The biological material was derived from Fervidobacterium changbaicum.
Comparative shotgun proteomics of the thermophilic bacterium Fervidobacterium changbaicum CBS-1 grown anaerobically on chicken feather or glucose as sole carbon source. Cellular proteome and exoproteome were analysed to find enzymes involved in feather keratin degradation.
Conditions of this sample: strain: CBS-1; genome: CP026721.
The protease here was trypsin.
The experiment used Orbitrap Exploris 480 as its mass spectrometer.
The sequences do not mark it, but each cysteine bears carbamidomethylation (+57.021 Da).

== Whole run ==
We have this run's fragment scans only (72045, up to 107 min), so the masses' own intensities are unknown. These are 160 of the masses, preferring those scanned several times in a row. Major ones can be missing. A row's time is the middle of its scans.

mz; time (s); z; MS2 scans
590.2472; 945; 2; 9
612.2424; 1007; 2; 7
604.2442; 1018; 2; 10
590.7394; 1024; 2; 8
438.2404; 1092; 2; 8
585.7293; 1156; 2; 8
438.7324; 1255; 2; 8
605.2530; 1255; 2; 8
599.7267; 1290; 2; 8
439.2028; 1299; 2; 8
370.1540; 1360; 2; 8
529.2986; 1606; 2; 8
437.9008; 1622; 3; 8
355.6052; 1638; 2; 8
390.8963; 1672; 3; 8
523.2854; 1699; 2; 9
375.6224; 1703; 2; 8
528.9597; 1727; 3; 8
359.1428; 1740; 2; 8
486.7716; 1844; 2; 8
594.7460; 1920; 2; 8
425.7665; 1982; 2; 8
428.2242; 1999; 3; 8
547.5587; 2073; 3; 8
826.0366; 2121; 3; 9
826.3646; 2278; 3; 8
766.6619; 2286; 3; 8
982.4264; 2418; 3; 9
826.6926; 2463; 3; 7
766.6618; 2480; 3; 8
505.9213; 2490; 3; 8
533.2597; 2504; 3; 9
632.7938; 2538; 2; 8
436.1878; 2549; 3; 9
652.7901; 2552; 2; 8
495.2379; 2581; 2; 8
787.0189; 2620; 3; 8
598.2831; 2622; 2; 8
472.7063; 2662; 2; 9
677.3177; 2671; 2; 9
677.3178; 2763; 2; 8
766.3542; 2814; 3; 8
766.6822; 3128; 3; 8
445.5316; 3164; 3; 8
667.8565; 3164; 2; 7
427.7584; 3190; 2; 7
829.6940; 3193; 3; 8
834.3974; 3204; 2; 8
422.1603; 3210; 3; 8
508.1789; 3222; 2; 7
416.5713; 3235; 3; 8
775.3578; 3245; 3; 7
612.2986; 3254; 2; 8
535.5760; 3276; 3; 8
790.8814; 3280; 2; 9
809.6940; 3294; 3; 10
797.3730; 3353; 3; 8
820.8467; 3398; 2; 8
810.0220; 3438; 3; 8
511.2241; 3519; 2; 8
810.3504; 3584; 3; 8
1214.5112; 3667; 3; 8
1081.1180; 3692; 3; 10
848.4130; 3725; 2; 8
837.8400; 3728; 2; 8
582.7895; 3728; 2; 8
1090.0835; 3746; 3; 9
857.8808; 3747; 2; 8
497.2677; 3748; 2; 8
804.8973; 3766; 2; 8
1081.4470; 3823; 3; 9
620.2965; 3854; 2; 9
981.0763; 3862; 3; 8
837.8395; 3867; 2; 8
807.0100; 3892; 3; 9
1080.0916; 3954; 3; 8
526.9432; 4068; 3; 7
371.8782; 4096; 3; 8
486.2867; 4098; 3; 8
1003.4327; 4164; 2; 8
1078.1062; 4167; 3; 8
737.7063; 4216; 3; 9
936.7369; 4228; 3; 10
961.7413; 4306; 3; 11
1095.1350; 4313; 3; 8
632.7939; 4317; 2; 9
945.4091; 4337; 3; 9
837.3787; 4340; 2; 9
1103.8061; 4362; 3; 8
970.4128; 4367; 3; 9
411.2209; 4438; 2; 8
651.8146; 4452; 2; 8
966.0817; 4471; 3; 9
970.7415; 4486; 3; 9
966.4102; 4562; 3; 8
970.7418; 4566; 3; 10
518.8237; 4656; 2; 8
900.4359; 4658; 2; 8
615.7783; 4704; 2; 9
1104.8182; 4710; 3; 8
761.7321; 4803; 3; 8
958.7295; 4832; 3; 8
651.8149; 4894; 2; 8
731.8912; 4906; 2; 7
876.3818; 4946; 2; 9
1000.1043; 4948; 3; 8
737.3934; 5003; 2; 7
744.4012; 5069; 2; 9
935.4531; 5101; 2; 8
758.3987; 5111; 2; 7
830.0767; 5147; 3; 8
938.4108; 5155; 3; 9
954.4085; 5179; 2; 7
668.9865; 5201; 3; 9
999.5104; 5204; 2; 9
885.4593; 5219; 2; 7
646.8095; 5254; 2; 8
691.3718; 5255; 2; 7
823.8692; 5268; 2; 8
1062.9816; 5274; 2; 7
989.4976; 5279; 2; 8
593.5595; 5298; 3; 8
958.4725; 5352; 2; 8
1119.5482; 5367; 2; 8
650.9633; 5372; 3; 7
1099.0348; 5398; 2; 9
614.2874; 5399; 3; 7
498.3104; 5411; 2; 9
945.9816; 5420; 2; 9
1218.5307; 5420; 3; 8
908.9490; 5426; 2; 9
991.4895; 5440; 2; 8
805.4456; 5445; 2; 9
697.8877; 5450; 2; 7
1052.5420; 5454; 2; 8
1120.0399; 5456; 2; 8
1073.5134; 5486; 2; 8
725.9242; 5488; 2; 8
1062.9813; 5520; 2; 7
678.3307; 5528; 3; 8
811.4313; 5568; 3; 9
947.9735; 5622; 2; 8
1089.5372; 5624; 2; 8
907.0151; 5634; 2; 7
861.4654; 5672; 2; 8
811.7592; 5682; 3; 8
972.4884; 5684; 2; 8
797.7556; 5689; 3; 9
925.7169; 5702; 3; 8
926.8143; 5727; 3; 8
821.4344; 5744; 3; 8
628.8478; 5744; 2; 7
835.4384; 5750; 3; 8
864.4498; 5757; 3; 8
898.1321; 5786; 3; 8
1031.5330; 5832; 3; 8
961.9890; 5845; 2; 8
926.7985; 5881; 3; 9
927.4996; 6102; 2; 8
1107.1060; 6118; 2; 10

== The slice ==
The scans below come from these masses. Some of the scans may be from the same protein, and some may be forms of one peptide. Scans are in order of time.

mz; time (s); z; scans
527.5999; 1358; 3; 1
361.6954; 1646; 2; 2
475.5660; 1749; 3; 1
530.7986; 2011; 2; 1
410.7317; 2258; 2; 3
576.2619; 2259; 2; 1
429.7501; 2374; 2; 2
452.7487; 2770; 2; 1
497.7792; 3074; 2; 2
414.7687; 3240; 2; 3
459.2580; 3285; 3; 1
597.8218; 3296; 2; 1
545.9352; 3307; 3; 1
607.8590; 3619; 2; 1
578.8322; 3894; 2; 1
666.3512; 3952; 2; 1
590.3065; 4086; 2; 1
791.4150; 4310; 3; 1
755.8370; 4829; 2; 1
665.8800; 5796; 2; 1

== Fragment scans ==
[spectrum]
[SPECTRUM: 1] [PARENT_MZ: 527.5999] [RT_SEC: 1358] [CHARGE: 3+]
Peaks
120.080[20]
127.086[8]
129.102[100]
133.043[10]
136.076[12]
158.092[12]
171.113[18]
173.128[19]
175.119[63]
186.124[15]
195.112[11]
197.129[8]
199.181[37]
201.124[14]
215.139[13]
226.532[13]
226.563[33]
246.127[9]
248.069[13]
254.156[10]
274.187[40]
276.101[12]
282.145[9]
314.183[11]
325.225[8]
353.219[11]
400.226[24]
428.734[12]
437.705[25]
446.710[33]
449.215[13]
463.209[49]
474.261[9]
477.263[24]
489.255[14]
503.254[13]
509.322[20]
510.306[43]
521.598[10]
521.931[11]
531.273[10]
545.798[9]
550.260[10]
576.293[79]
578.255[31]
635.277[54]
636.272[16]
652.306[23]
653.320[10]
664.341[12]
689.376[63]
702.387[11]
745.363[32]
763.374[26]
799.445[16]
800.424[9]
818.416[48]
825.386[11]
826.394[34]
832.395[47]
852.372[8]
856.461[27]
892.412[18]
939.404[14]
Shortlist:
* RYEEGKEILCQR - confident
From: Ribosome biogenesis GTPase YqeH (yqeH, A0AAE5XBN7)
Fragment ions: immonium C(cam) 133.04; immonium Y 136.08; y(1)-NH3 158.09; y(1) 175.12; internal GK 186.12; b(7)-H2O++ 437.71; b(7)++ 446.71; b(3) 449.22; y(3) 463.21; b(8)++ 503.25; precursor-H2O+++ 521.60; precursor-NH3+++ 521.93; a(4) 550.26; y(4) 576.29; b(4) 578.26; b(5) 635.28; y(5) 689.38; b(6)-H2O 745.36; b(6) 763.37; y(6) 818.42; b(7) 892.41

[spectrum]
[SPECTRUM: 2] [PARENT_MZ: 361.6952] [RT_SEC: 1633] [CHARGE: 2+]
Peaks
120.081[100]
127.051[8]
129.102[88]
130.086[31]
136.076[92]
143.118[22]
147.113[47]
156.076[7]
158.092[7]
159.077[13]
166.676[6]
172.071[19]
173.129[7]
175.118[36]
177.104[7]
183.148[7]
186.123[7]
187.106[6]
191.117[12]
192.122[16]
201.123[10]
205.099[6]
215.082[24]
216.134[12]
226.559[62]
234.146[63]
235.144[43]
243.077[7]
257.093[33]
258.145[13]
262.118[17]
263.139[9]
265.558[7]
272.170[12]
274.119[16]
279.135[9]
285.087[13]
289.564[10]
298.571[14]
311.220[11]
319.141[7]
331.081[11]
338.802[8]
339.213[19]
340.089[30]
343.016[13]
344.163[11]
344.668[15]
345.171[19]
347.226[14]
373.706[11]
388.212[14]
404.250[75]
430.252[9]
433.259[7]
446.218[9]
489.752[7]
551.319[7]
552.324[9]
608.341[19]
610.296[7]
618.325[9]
Shortlist:
* NGFGISK - confident
From: Ribosome biogenesis GTPase YqeH (yqeH, A0AAE5XBN7)
Fragment ions: immonium F 120.08; y(1)-H2O 129.10; y(1)-NH3 130.09; y(1) 147.11; b(2) 172.07; y(2)-H2O 216.13; y(2) 234.15; internal GIS 258.15; internal GFG 262.12; b(3) 319.14; y(3) 347.23; y(4) 404.25; y(5) 551.32; y(6) 608.34

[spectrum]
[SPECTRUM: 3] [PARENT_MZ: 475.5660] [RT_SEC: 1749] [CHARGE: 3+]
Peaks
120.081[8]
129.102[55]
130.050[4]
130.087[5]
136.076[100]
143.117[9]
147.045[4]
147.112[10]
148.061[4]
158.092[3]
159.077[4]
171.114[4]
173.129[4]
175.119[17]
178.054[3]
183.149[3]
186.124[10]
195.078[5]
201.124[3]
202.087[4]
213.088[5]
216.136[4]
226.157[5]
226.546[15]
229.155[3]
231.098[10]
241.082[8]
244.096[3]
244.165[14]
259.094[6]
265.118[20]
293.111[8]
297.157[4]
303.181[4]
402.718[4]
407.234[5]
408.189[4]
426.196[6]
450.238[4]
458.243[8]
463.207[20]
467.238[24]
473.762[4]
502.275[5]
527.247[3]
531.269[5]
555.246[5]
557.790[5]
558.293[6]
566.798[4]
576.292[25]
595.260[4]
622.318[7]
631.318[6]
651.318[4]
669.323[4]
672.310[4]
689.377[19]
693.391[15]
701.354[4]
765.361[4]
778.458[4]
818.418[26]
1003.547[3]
Relative to scan 1, the neutral mass is about 156.10 Da lighter. Recurring here: that scan's y(1), y(3), y(4), y(5) and y(6). Moved by the same mass: scan 1's b(3) to 293.11 (b(2) here).
Shortlist:
* YEEGKEILCQR - confident
From: Ribosome biogenesis GTPase YqeH (yqeH, A0AAE5XBN7)
Fragment ions: immonium Y 136.08; y(1)-NH3 158.09; y(1) 175.12; internal GK 186.12; internal EE-CO 231.10; internal EE-H2O 241.08; internal EE 259.09; a(2) 265.12; b(2) 293.11; y(2) 303.18; y(3) 463.21; y(7)++ 473.76; y(8)++ 502.28; y(9)-H2O++ 557.79; y(9)-H2O++ iso1 558.29; y(9)++ 566.80; y(4) 576.29; y(10)-H2O++ 622.32; y(10)++ 631.32; y(5) 689.38; y(6) 818.42; y(8) 1003.55

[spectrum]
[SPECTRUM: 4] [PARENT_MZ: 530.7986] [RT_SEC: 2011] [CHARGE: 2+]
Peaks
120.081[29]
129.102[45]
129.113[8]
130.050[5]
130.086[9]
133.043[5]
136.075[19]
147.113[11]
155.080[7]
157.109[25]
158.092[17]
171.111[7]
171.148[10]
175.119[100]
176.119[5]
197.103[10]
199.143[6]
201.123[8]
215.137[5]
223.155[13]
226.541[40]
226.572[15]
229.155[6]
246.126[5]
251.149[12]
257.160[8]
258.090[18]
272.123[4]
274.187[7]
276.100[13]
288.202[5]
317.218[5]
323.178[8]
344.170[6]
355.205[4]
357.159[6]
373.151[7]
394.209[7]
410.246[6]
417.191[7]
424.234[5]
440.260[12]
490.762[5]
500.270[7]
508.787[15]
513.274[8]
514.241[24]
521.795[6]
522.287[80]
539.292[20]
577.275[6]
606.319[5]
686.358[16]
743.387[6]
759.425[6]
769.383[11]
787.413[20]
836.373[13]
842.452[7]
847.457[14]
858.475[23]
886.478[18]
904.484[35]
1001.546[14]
Shortlist:
* RGPVEFTVR - confident
From: Ribosome biogenesis GTPase YqeH (yqeH, A0AAE5XBN7)
Fragment ions: immonium F 120.08; a(1) 129.11; internal GP 155.08; y(1)-H2O 157.11; y(1)-NH3 158.09; y(1) 175.12; b(2)-NH3 197.10; internal TV 201.12; y(2)-NH3 257.16; y(2) 274.19; b(7)++ 394.21; b(4) 410.25; y(7)++ 424.23; precursor-H2O++ 521.80; precursor-NH3++ 522.29; b(5) 539.29; b(6) 686.36; b(7) 787.41; y(7) 847.46; a(8) 858.48; b(8) 886.48; y(8) 904.48

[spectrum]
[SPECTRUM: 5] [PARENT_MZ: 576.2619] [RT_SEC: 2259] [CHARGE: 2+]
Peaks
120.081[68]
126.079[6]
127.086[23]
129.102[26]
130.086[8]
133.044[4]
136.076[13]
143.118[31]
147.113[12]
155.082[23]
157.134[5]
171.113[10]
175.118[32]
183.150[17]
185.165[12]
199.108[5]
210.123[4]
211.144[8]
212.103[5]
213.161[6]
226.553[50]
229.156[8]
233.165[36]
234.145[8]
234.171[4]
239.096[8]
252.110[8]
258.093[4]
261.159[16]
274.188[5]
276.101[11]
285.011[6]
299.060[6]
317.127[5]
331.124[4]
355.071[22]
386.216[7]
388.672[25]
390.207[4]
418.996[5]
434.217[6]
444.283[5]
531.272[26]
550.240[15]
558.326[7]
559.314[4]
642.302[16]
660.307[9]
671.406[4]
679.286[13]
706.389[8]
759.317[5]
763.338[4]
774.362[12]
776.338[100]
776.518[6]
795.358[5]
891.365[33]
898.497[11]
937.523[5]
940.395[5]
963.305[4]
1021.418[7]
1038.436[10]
Shortlist:
* LFDPECQSR - confident
From: Ribosome biogenesis GTPase YqeH (yqeH, A0AAE5XBN7)
Fragment ions: immonium F 120.08; immonium C(cam) 133.04; y(1) 175.12; a(2) 233.17; b(2) 261.16; y(6)++ 388.67; y(3) 390.21; y(4) 550.24; y(5) 679.29; y(6)-NH3 759.32; y(6) 776.34; y(7) 891.37; y(8)-NH3 1021.42; y(8) 1038.44

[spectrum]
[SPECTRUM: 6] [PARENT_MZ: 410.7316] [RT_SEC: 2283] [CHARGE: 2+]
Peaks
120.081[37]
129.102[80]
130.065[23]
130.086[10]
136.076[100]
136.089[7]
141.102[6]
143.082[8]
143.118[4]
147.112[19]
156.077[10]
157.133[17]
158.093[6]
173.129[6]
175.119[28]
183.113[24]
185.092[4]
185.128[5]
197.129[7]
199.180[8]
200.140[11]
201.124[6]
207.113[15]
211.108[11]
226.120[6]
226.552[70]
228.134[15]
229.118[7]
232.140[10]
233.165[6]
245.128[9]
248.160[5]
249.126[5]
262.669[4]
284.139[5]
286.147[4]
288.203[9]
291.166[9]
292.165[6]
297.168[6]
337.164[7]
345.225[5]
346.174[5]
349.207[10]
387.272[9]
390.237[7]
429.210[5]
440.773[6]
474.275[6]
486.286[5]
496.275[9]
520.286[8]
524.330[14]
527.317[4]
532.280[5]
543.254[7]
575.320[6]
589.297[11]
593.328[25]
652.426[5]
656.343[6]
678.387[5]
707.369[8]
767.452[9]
Shortlist:
* INPFTTK - fairly confident
From: DegT/DnrJ/EryC1/StrS family aminotransferase (CBS1_08725, A0ABX5QTP7)
Fragment ions: immonium F 120.08; y(1)-H2O 129.10; y(1)-NH3 130.09; y(1) 147.11; a(2) 200.14; b(2)-NH3 211.11; b(2) 228.13; y(2) 248.16; y(5)++ 297.17; internal PFT 346.17; y(3) 349.21; y(4) 496.28; y(5)-H2O 575.32; y(5) 593.33; b(6)-H2O 656.34; y(6) 707.37

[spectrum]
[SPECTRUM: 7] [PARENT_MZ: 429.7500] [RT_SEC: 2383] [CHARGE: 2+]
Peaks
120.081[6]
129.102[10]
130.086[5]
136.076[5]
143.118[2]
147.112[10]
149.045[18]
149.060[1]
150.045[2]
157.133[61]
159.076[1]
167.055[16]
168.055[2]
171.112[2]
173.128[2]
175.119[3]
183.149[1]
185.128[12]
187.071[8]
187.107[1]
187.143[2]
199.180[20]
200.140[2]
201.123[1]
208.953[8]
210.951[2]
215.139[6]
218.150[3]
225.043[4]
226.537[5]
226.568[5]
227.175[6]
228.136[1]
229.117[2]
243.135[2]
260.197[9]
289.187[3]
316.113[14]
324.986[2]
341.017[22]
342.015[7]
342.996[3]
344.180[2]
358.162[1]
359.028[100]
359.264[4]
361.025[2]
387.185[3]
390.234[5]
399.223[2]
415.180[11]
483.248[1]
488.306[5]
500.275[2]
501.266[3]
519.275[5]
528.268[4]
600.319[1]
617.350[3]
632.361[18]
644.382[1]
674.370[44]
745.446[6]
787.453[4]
Shortlist:
* ALGEEVLK - confident
From: Signal recognition particle protein (ffh, A0ABX5QPY8)
Fragment ions: y(1)-H2O 129.10; y(1)-NH3 130.09; y(1) 147.11; a(2) 157.13; b(2) 185.13; y(2) 260.20; internal GEE 316.11; internal EEV 358.16; y(3) 359.26; internal GEEV 415.18; y(4) 488.31; y(5)-NH3 600.32; y(5) 617.35; y(6) 674.37; y(7) 787.45

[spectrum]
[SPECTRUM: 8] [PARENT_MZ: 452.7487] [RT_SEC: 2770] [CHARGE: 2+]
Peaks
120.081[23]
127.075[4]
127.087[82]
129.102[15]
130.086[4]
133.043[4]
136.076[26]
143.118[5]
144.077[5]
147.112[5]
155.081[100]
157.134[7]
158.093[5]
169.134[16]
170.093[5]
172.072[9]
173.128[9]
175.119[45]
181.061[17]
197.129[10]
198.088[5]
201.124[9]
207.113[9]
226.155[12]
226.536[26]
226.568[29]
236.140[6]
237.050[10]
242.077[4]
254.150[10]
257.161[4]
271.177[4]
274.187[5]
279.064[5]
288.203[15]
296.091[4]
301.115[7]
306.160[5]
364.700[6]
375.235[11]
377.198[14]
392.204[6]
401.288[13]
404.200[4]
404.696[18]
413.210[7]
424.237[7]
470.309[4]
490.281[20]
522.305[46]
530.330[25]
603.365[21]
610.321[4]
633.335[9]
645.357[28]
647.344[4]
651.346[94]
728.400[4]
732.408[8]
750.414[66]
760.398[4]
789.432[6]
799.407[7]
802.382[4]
Against scan 4, the neutral mass is about 156.10 Da lighter. The peaks in common include that scan's y(1), y(2) and y(7)++. Moved by the same mass: scan 4's b(4) to 254.15 (b(3) here).
Shortlist:
* GPVEFTVR - confident
From: Ribosome biogenesis GTPase YqeH (yqeH, A0AAE5XBN7)
Fragment ions: immonium F 120.08; a(2) 127.09; b(2) 155.08; y(1)-NH3 158.09; internal PV-CO 169.13; internal TV-CO 173.13; y(1) 175.12; internal PV 197.13; internal TV 201.12; a(3) 226.16; b(3)-H2O 236.14; b(3) 254.15; y(2)-NH3 257.16; y(2) 274.19; y(3) 375.24; y(7)++ 424.24; y(4) 522.31; y(5)-H2O 633.34; y(5) 651.35; y(6)-H2O 732.41; y(6) 750.41

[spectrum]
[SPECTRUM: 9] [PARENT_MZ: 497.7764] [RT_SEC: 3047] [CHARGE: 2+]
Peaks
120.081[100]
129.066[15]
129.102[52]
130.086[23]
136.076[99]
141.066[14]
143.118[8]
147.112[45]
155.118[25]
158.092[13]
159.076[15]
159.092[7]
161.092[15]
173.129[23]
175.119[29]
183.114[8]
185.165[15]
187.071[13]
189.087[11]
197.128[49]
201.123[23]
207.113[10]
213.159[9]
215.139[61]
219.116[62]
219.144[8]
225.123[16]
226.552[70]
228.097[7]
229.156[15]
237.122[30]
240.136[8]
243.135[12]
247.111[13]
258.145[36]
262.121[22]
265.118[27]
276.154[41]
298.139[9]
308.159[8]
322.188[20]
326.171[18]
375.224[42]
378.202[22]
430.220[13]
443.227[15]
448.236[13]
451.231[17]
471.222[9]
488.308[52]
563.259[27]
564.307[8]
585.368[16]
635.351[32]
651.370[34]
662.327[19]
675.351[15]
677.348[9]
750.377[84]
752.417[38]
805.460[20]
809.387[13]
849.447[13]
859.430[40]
Shortlist:
* ELTYLVEK - confident
From: Tetratricopeptide repeat-containing protein (CBS1_01535, A0ABX5QQ40)
Fragment ions: y(1)-H2O 129.10; y(1)-NH3 130.09; immonium Y 136.08; y(1) 147.11; a(2) 215.14; b(2)-H2O 225.12; b(2) 243.14; y(2)-H2O 258.15; y(2) 276.15; b(3)-H2O 326.17; y(3) 375.22; internal LTY 378.20; y(4) 488.31; y(5) 651.37; y(6) 752.42
Another precursor seems to contribute: M(+15.99)VDAIEFR, charge 2, m/z 498.74; its peaks: y(1) 175.12; b(2) 247.11; y(2) 322.19; y(3) 451.23; y(5) 635.35; y(6) 750.38; y(7) 849.45

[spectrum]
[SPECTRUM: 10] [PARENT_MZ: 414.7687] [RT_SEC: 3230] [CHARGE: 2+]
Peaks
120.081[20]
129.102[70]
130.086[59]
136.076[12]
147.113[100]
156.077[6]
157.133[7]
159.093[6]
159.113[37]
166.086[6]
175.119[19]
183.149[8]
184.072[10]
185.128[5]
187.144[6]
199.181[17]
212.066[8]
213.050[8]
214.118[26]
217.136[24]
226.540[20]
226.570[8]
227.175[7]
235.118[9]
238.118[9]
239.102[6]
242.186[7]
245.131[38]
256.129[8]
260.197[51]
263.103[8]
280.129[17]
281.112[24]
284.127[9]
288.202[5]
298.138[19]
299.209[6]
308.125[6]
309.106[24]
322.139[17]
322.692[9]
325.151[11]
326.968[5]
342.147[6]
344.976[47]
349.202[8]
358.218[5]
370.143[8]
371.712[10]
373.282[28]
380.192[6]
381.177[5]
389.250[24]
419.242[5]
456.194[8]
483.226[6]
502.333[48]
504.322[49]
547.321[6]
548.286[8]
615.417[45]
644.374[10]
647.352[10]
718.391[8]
Shortlist:
* GGVILTIR - leaning
From: Signal recognition particle protein (ffh, A0ABX5QPY8), if the peptide is right
Fragment ions: y(1) 175.12; b(3) 214.12; y(2) 288.20; y(5)-H2O++ 299.21; y(3) 389.25; y(4) 502.33; y(5) 615.42

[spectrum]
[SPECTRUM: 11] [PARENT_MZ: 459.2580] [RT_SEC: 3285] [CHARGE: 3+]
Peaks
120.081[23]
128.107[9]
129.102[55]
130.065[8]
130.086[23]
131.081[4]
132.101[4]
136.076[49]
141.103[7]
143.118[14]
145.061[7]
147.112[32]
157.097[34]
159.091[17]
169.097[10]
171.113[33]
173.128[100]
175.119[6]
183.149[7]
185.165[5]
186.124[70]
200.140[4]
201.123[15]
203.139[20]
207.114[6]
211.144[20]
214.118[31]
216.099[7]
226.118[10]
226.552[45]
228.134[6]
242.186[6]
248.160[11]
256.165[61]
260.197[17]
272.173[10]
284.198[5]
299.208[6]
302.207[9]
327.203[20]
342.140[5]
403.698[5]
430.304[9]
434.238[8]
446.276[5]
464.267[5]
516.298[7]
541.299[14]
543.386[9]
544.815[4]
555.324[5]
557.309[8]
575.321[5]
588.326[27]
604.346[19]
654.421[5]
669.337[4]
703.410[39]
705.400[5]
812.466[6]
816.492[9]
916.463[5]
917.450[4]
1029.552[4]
Shortlist:
* TVSGSQLKEWLK - confident
From: Ribosome biogenesis GTPase YqeH (yqeH, A0AAE5XBN7)
Fragment ions: y(1)-H2O 129.10; y(1)-NH3 130.09; y(1) 147.11; immonium W 159.09; a(2) 173.13; b(2) 201.12; y(2)-H2O 242.19; y(2) 260.20; y(3) 446.28; y(7)-NH3++ 464.27; y(8)++ 516.30; y(9)++ 544.82; y(4)-H2O 557.31; y(4) 575.32; y(10)++ 588.33; y(5) 703.41; y(6) 816.49

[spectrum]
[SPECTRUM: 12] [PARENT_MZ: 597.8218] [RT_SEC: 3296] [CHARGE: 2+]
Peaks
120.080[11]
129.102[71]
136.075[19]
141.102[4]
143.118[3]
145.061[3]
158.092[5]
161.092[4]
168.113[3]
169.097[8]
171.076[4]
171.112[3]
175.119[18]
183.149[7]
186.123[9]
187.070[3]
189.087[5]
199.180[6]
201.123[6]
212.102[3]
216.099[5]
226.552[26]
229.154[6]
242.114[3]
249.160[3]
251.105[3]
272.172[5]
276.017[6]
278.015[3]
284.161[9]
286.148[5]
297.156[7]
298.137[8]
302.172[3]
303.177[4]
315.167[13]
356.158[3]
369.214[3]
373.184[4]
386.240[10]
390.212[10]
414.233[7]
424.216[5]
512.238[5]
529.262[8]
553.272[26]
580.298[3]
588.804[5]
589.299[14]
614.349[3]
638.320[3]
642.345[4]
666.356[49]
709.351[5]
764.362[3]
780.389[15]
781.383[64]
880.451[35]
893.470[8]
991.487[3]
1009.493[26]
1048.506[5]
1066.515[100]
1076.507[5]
Shortlist:
* TSLLAADVNYK - fairly confident
From: Signal recognition particle protein (ffh, A0ABX5QPY8)
Fragment ions: y(1)-H2O 129.10; immonium Y 136.08; a(2) 161.09; b(2)-H2O 171.08; b(2) 189.09; b(3)-H2O 284.16; b(3) 302.17; y(3) 424.22; y(5) 638.32; y(6) 709.35; y(7) 780.39; y(8) 893.47

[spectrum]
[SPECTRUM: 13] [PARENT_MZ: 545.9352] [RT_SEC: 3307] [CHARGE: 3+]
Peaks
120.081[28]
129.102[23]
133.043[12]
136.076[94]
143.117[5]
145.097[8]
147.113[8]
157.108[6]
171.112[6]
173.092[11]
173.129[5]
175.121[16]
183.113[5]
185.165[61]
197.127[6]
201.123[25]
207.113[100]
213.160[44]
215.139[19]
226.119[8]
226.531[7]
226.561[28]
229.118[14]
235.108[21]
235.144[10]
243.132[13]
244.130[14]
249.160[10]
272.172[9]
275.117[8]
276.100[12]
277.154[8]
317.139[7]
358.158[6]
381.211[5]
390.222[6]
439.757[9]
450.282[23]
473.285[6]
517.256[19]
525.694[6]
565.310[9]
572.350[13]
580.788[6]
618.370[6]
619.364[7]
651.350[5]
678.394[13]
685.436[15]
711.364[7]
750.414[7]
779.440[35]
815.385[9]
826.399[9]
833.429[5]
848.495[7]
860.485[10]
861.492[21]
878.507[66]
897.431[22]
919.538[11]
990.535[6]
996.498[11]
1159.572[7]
Shortlist:
* AYELYVADSKDFSK - confident
From: Tetratricopeptide repeat-containing protein (CBS1_01535, A0ABX5QQ40)
Fragment ions: immonium F 120.08; y(1)-H2O 129.10; immonium Y 136.08; y(1) 147.11; a(2) 207.11; b(2) 235.11; y(3) 381.21; y(6) 711.36; y(7) 826.40; y(8) 897.43; y(9) 996.50; y(10) 1159.57

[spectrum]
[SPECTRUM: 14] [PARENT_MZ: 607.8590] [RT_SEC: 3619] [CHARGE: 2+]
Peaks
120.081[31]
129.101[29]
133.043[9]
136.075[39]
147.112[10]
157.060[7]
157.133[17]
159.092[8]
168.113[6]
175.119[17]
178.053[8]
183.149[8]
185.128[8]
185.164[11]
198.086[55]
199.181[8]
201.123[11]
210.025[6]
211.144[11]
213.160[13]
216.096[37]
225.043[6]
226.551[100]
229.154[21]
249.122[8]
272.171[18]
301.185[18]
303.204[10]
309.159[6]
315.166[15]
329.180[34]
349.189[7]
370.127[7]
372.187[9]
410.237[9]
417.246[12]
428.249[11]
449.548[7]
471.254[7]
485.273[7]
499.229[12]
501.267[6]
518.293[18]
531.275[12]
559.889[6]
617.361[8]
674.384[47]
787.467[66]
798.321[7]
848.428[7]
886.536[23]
Shortlist:
* GSALVLGVTNVGK - confident
From: Ribosome biogenesis GTPase YqeH (yqeH, A0AAE5XBN7)
Fragment ions: y(1)-H2O 129.10; y(1) 147.11; b(3)-H2O 198.09; b(3) 216.10; a(4) 301.19; y(3) 303.20; internal VTN 315.17; b(4) 329.18; internal GVTN 372.19; b(5)-H2O 410.24; y(4) 417.25; b(5) 428.25; y(5)-NH3 501.27; y(5) 518.29; y(6) 617.36; y(7) 674.38; y(8) 787.47; y(9) 886.54

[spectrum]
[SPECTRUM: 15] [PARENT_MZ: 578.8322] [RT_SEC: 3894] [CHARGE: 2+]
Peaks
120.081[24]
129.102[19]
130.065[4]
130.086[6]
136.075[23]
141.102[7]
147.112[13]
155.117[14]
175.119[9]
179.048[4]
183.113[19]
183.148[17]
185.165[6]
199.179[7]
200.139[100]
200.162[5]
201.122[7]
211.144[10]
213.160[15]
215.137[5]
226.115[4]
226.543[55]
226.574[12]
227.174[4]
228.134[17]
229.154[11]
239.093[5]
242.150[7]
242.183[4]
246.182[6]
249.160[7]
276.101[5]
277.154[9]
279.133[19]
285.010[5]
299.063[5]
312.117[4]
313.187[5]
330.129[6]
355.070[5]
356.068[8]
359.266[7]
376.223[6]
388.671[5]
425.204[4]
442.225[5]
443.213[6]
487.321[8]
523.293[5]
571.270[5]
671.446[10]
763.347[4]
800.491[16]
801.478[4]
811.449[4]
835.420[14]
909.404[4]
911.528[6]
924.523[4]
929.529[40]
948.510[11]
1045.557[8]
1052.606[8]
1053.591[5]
Shortlist:
* NIEEAIQIVK - confident
From: Signal recognition particle protein (ffh, A0ABX5QPY8)
Fragment ions: y(1)-H2O 129.10; y(1)-NH3 130.09; y(1) 147.11; a(2) 200.14; b(2) 228.13; y(2)-NH3 229.15; y(2) 246.18; internal EEA-H2O 312.12; internal AIQ 313.19; internal EEA 330.13; y(3) 359.27; internal IEEA 443.21; y(4) 487.32; y(6) 671.45; y(7) 800.49; y(8)-H2O 911.53; y(8) 929.53

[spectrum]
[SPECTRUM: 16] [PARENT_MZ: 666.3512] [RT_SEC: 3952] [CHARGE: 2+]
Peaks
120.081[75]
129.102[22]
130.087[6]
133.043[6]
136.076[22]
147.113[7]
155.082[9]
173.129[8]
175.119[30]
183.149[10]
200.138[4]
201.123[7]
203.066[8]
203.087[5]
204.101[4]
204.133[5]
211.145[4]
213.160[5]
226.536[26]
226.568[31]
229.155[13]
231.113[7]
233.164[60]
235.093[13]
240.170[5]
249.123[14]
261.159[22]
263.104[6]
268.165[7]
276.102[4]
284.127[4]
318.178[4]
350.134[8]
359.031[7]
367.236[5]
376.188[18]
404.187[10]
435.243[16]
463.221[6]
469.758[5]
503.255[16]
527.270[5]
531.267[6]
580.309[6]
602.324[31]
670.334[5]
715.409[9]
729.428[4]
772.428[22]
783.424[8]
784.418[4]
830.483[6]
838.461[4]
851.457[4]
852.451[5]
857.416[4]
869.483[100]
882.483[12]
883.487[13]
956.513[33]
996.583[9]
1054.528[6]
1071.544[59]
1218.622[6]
Shortlist:
* LFDSPGIVVNDR - confident
From: Ribosome biogenesis GTPase YqeH (yqeH, A0AAE5XBN7)
Fragment ions: immonium F 120.08; internal PG 155.08; y(1) 175.12; internal DS 203.07; internal IV 213.16; a(2) 233.16; b(2) 261.16; internal FD 263.10; internal PGI 268.17; internal FDS 350.13; internal PGIV 367.24; b(3) 376.19; y(3) 404.19; y(8)++ 435.24; b(4) 463.22; y(9)-H2O++ 469.76; y(4) 503.26; y(10)-H2O++ 527.27; y(5) 602.32; y(6) 715.41; y(7) 772.43; y(8)-NH3 852.45; y(8) 869.48; y(9) 956.51; y(10)-NH3 1054.53; y(10) 1071.54; y(11) 1218.62

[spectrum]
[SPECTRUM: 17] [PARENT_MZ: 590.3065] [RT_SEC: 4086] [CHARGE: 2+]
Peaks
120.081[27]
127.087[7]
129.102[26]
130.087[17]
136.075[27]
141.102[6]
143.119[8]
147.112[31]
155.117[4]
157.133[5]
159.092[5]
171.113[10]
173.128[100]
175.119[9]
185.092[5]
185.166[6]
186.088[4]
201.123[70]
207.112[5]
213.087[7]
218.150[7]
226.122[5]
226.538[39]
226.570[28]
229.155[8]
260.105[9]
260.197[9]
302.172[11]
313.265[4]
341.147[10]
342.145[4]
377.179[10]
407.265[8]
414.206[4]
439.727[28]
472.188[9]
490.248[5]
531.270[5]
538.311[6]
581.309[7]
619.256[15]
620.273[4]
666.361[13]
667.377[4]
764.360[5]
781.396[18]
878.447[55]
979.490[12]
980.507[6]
Shortlist:
* SLTPDQMFIK - confident
From: Signal recognition particle protein (ffh, A0ABX5QPY8)
Fragment ions: immonium F 120.08; y(1)-H2O 129.10; y(1)-NH3 130.09; y(1) 147.11; a(2) 173.13; internal PD-CO 185.09; b(2) 201.12; internal PD 213.09; internal QM 260.11; y(2) 260.20; b(3) 302.17; internal PDQ 341.15; y(3) 407.27; y(7)++ 439.73; internal PDQM 472.19; y(8)++ 490.25; y(4) 538.31; precursor-H2O++ 581.31; internal PDQMF 619.26; y(5) 666.36; y(6)-NH3 764.36; y(6) 781.40; y(7) 878.45; y(8) 979.49

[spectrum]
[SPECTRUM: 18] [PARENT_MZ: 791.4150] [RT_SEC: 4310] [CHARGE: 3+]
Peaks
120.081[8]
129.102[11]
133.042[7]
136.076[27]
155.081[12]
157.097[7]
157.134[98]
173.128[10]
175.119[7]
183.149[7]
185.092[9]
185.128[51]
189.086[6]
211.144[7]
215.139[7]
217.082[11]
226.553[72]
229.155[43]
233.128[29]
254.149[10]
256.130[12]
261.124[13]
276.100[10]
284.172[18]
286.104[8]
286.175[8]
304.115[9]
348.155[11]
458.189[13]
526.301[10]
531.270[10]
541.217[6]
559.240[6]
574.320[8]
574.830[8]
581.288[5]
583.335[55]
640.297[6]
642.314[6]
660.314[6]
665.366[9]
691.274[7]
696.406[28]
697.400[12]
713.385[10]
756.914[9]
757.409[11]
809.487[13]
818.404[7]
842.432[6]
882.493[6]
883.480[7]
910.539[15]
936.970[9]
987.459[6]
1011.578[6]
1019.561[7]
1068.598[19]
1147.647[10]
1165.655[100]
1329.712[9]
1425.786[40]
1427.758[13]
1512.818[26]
Shortlist:
* AITDSTATVSPYPGTTIGLIEHK - confident
From: Ribosome biogenesis GTPase YqeH (yqeH, A0AAE5XBN7)
Fragment ions: y(1)-H2O 129.10; immonium Y 136.08; internal PG 155.08; internal SP-CO 157.10; a(2) 157.13; internal SP 185.09; b(2) 185.13; internal ST 189.09; internal IT 215.14; internal TD 217.08; internal PY-CO 233.13; internal PGT 256.13; internal PY 261.12; y(2) 284.17; internal TDS-H2O 286.10; b(3) 286.18; internal TDS 304.12; internal SPY 348.16; y(4) 526.30; y(11)-H2O++ 574.32; y(11)-NH3++ 574.83; y(11)++ 583.34; b(7)-H2O 642.31; b(7) 660.31; y(6) 696.41; y(13)++ 713.39; y(14)++ 756.91; y(14)++ iso1 757.41; y(7) 809.49; b(9)-H2O 842.43; y(17)-H2O++ 883.48; y(8) 910.54; y(9) 1011.58; y(10) 1068.60; y(11)-H2O 1147.65; y(11) 1165.66; y(13) 1425.79; y(14) 1512.82

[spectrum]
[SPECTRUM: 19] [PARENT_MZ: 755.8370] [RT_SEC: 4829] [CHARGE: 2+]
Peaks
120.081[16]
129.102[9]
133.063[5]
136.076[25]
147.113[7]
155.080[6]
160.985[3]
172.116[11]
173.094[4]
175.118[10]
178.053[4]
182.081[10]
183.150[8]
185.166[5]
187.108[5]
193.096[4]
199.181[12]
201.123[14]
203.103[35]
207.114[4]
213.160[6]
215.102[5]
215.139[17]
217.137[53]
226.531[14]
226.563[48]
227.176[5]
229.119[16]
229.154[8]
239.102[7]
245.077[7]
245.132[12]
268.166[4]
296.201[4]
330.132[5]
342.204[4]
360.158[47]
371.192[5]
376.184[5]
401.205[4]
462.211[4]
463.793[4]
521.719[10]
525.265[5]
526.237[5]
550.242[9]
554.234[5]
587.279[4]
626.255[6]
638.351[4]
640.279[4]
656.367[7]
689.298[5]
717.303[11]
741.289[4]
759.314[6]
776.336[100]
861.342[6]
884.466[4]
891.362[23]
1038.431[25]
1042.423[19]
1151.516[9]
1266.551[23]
Relative to scan 5, this peptide measures about 359.15 Da heavier. Recurring here: scan 5's y(1), y(4), y(6), y(7) and y(8).
Shortlist:
* MIDLFDPECQSR - confident
From: Ribosome biogenesis GTPase YqeH (yqeH, A0AAE5XBN7)
Fragment ions: immonium F 120.08; y(1) 175.12; internal ID-CO 201.12; a(2) 217.14; internal ID 229.12; b(2) 245.13; internal IDL 342.20; b(3) 360.16; internal DLF 376.18; y(4) 550.24; y(6)-NH3 759.31; y(6) 776.34; y(7) 891.36; y(8) 1038.43; y(9) 1151.52; y(10) 1266.55

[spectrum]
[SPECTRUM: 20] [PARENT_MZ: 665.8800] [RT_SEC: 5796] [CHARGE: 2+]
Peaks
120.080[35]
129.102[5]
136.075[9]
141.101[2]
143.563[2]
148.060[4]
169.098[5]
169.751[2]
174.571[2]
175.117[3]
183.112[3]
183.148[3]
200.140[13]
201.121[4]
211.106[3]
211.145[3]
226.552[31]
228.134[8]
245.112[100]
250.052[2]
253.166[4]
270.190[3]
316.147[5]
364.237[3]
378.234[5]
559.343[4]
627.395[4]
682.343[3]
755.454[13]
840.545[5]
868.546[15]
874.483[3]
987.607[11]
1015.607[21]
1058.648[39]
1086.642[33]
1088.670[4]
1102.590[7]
Shortlist:
* LRPIFQIFAPE - confident
From: Ribosome biogenesis GTPase YqeH (yqeH, A0AAE5XBN7)
Fragment ions: immonium F 120.08; internal AP-CO 141.10; y(1) 148.06; internal AP 169.10; internal PI-CO 183.15; internal PI 211.15; y(2) 245.11; b(2)-NH3 253.17; b(2) 270.19; y(3) 316.15; b(6)++ 378.23; b(5) 627.40; b(6) 755.45; a(7) 840.55; b(7) 868.55; a(8) 987.61; b(8) 1015.61; a(9) 1058.65; b(9) 1086.64

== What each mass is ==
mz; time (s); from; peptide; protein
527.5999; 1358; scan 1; RYEEGKEILCQR; yqeH
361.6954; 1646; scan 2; NGFGISK; yqeH
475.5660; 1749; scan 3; YEEGKEILCQR; yqeH
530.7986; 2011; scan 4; RGPVEFTVR; yqeH
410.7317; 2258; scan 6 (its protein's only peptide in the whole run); INPFTTK; DegT/DnrJ/EryC1/StrS family aminotransferase (A0ABX5QTP7) (rests on one peptide)
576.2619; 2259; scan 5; LFDPECQSR; yqeH
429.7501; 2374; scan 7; ALGEEVLK; ffh
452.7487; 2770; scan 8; GPVEFTVR; yqeH
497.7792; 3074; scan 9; ELTYLVEK; Tetratricopeptide repeat-containing protein (A0ABX5QQ40)
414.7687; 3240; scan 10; GGVILTIR (uncertain); ffh, if the peptide is right
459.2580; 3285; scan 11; TVSGSQLKEWLK; yqeH
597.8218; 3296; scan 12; TSLLAADVNYK; ffh
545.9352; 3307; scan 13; AYELYVADSKDFSK; Tetratricopeptide repeat-containing protein (A0ABX5QQ40)
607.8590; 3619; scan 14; GSALVLGVTNVGK; yqeH
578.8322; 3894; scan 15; NIEEAIQIVK; ffh
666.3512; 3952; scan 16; LFDSPGIVVNDR; yqeH
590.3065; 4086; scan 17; SLTPDQMFIK; ffh
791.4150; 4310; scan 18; AITDSTATVSPYPGTTIGLIEHK; yqeH
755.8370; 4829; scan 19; MIDLFDPECQSR; yqeH
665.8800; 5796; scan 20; LRPIFQIFAPE; yqeH

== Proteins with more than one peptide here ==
- Scans 1, 2, 3, 4, 5, 8, 11, 14, 16, 18, 19 and 20: 12 peptides of Ribosome biogenesis GTPase YqeH (yqeH, A0AAE5XBN7). These scans cover residues 30-41, 113-124, 141-147, 157-169, 175-197, 203-226, 267-277 and 340-348 of its 374 residues.
- Scans 7, 12, 15 and 17: 4 peptides of Signal recognition particle protein (ffh, A0ABX5QPY8). These scans cover residues 26-46 and 59-76 of its 434 residues. Scan 10 may belong here too.
- Scans 9 and 13: 2 peptides of Tetratricopeptide repeat-containing protein (CBS1_01535, A0ABX5QQ40). These scans cover residues 41-54 and 63-70 of its 176 residues.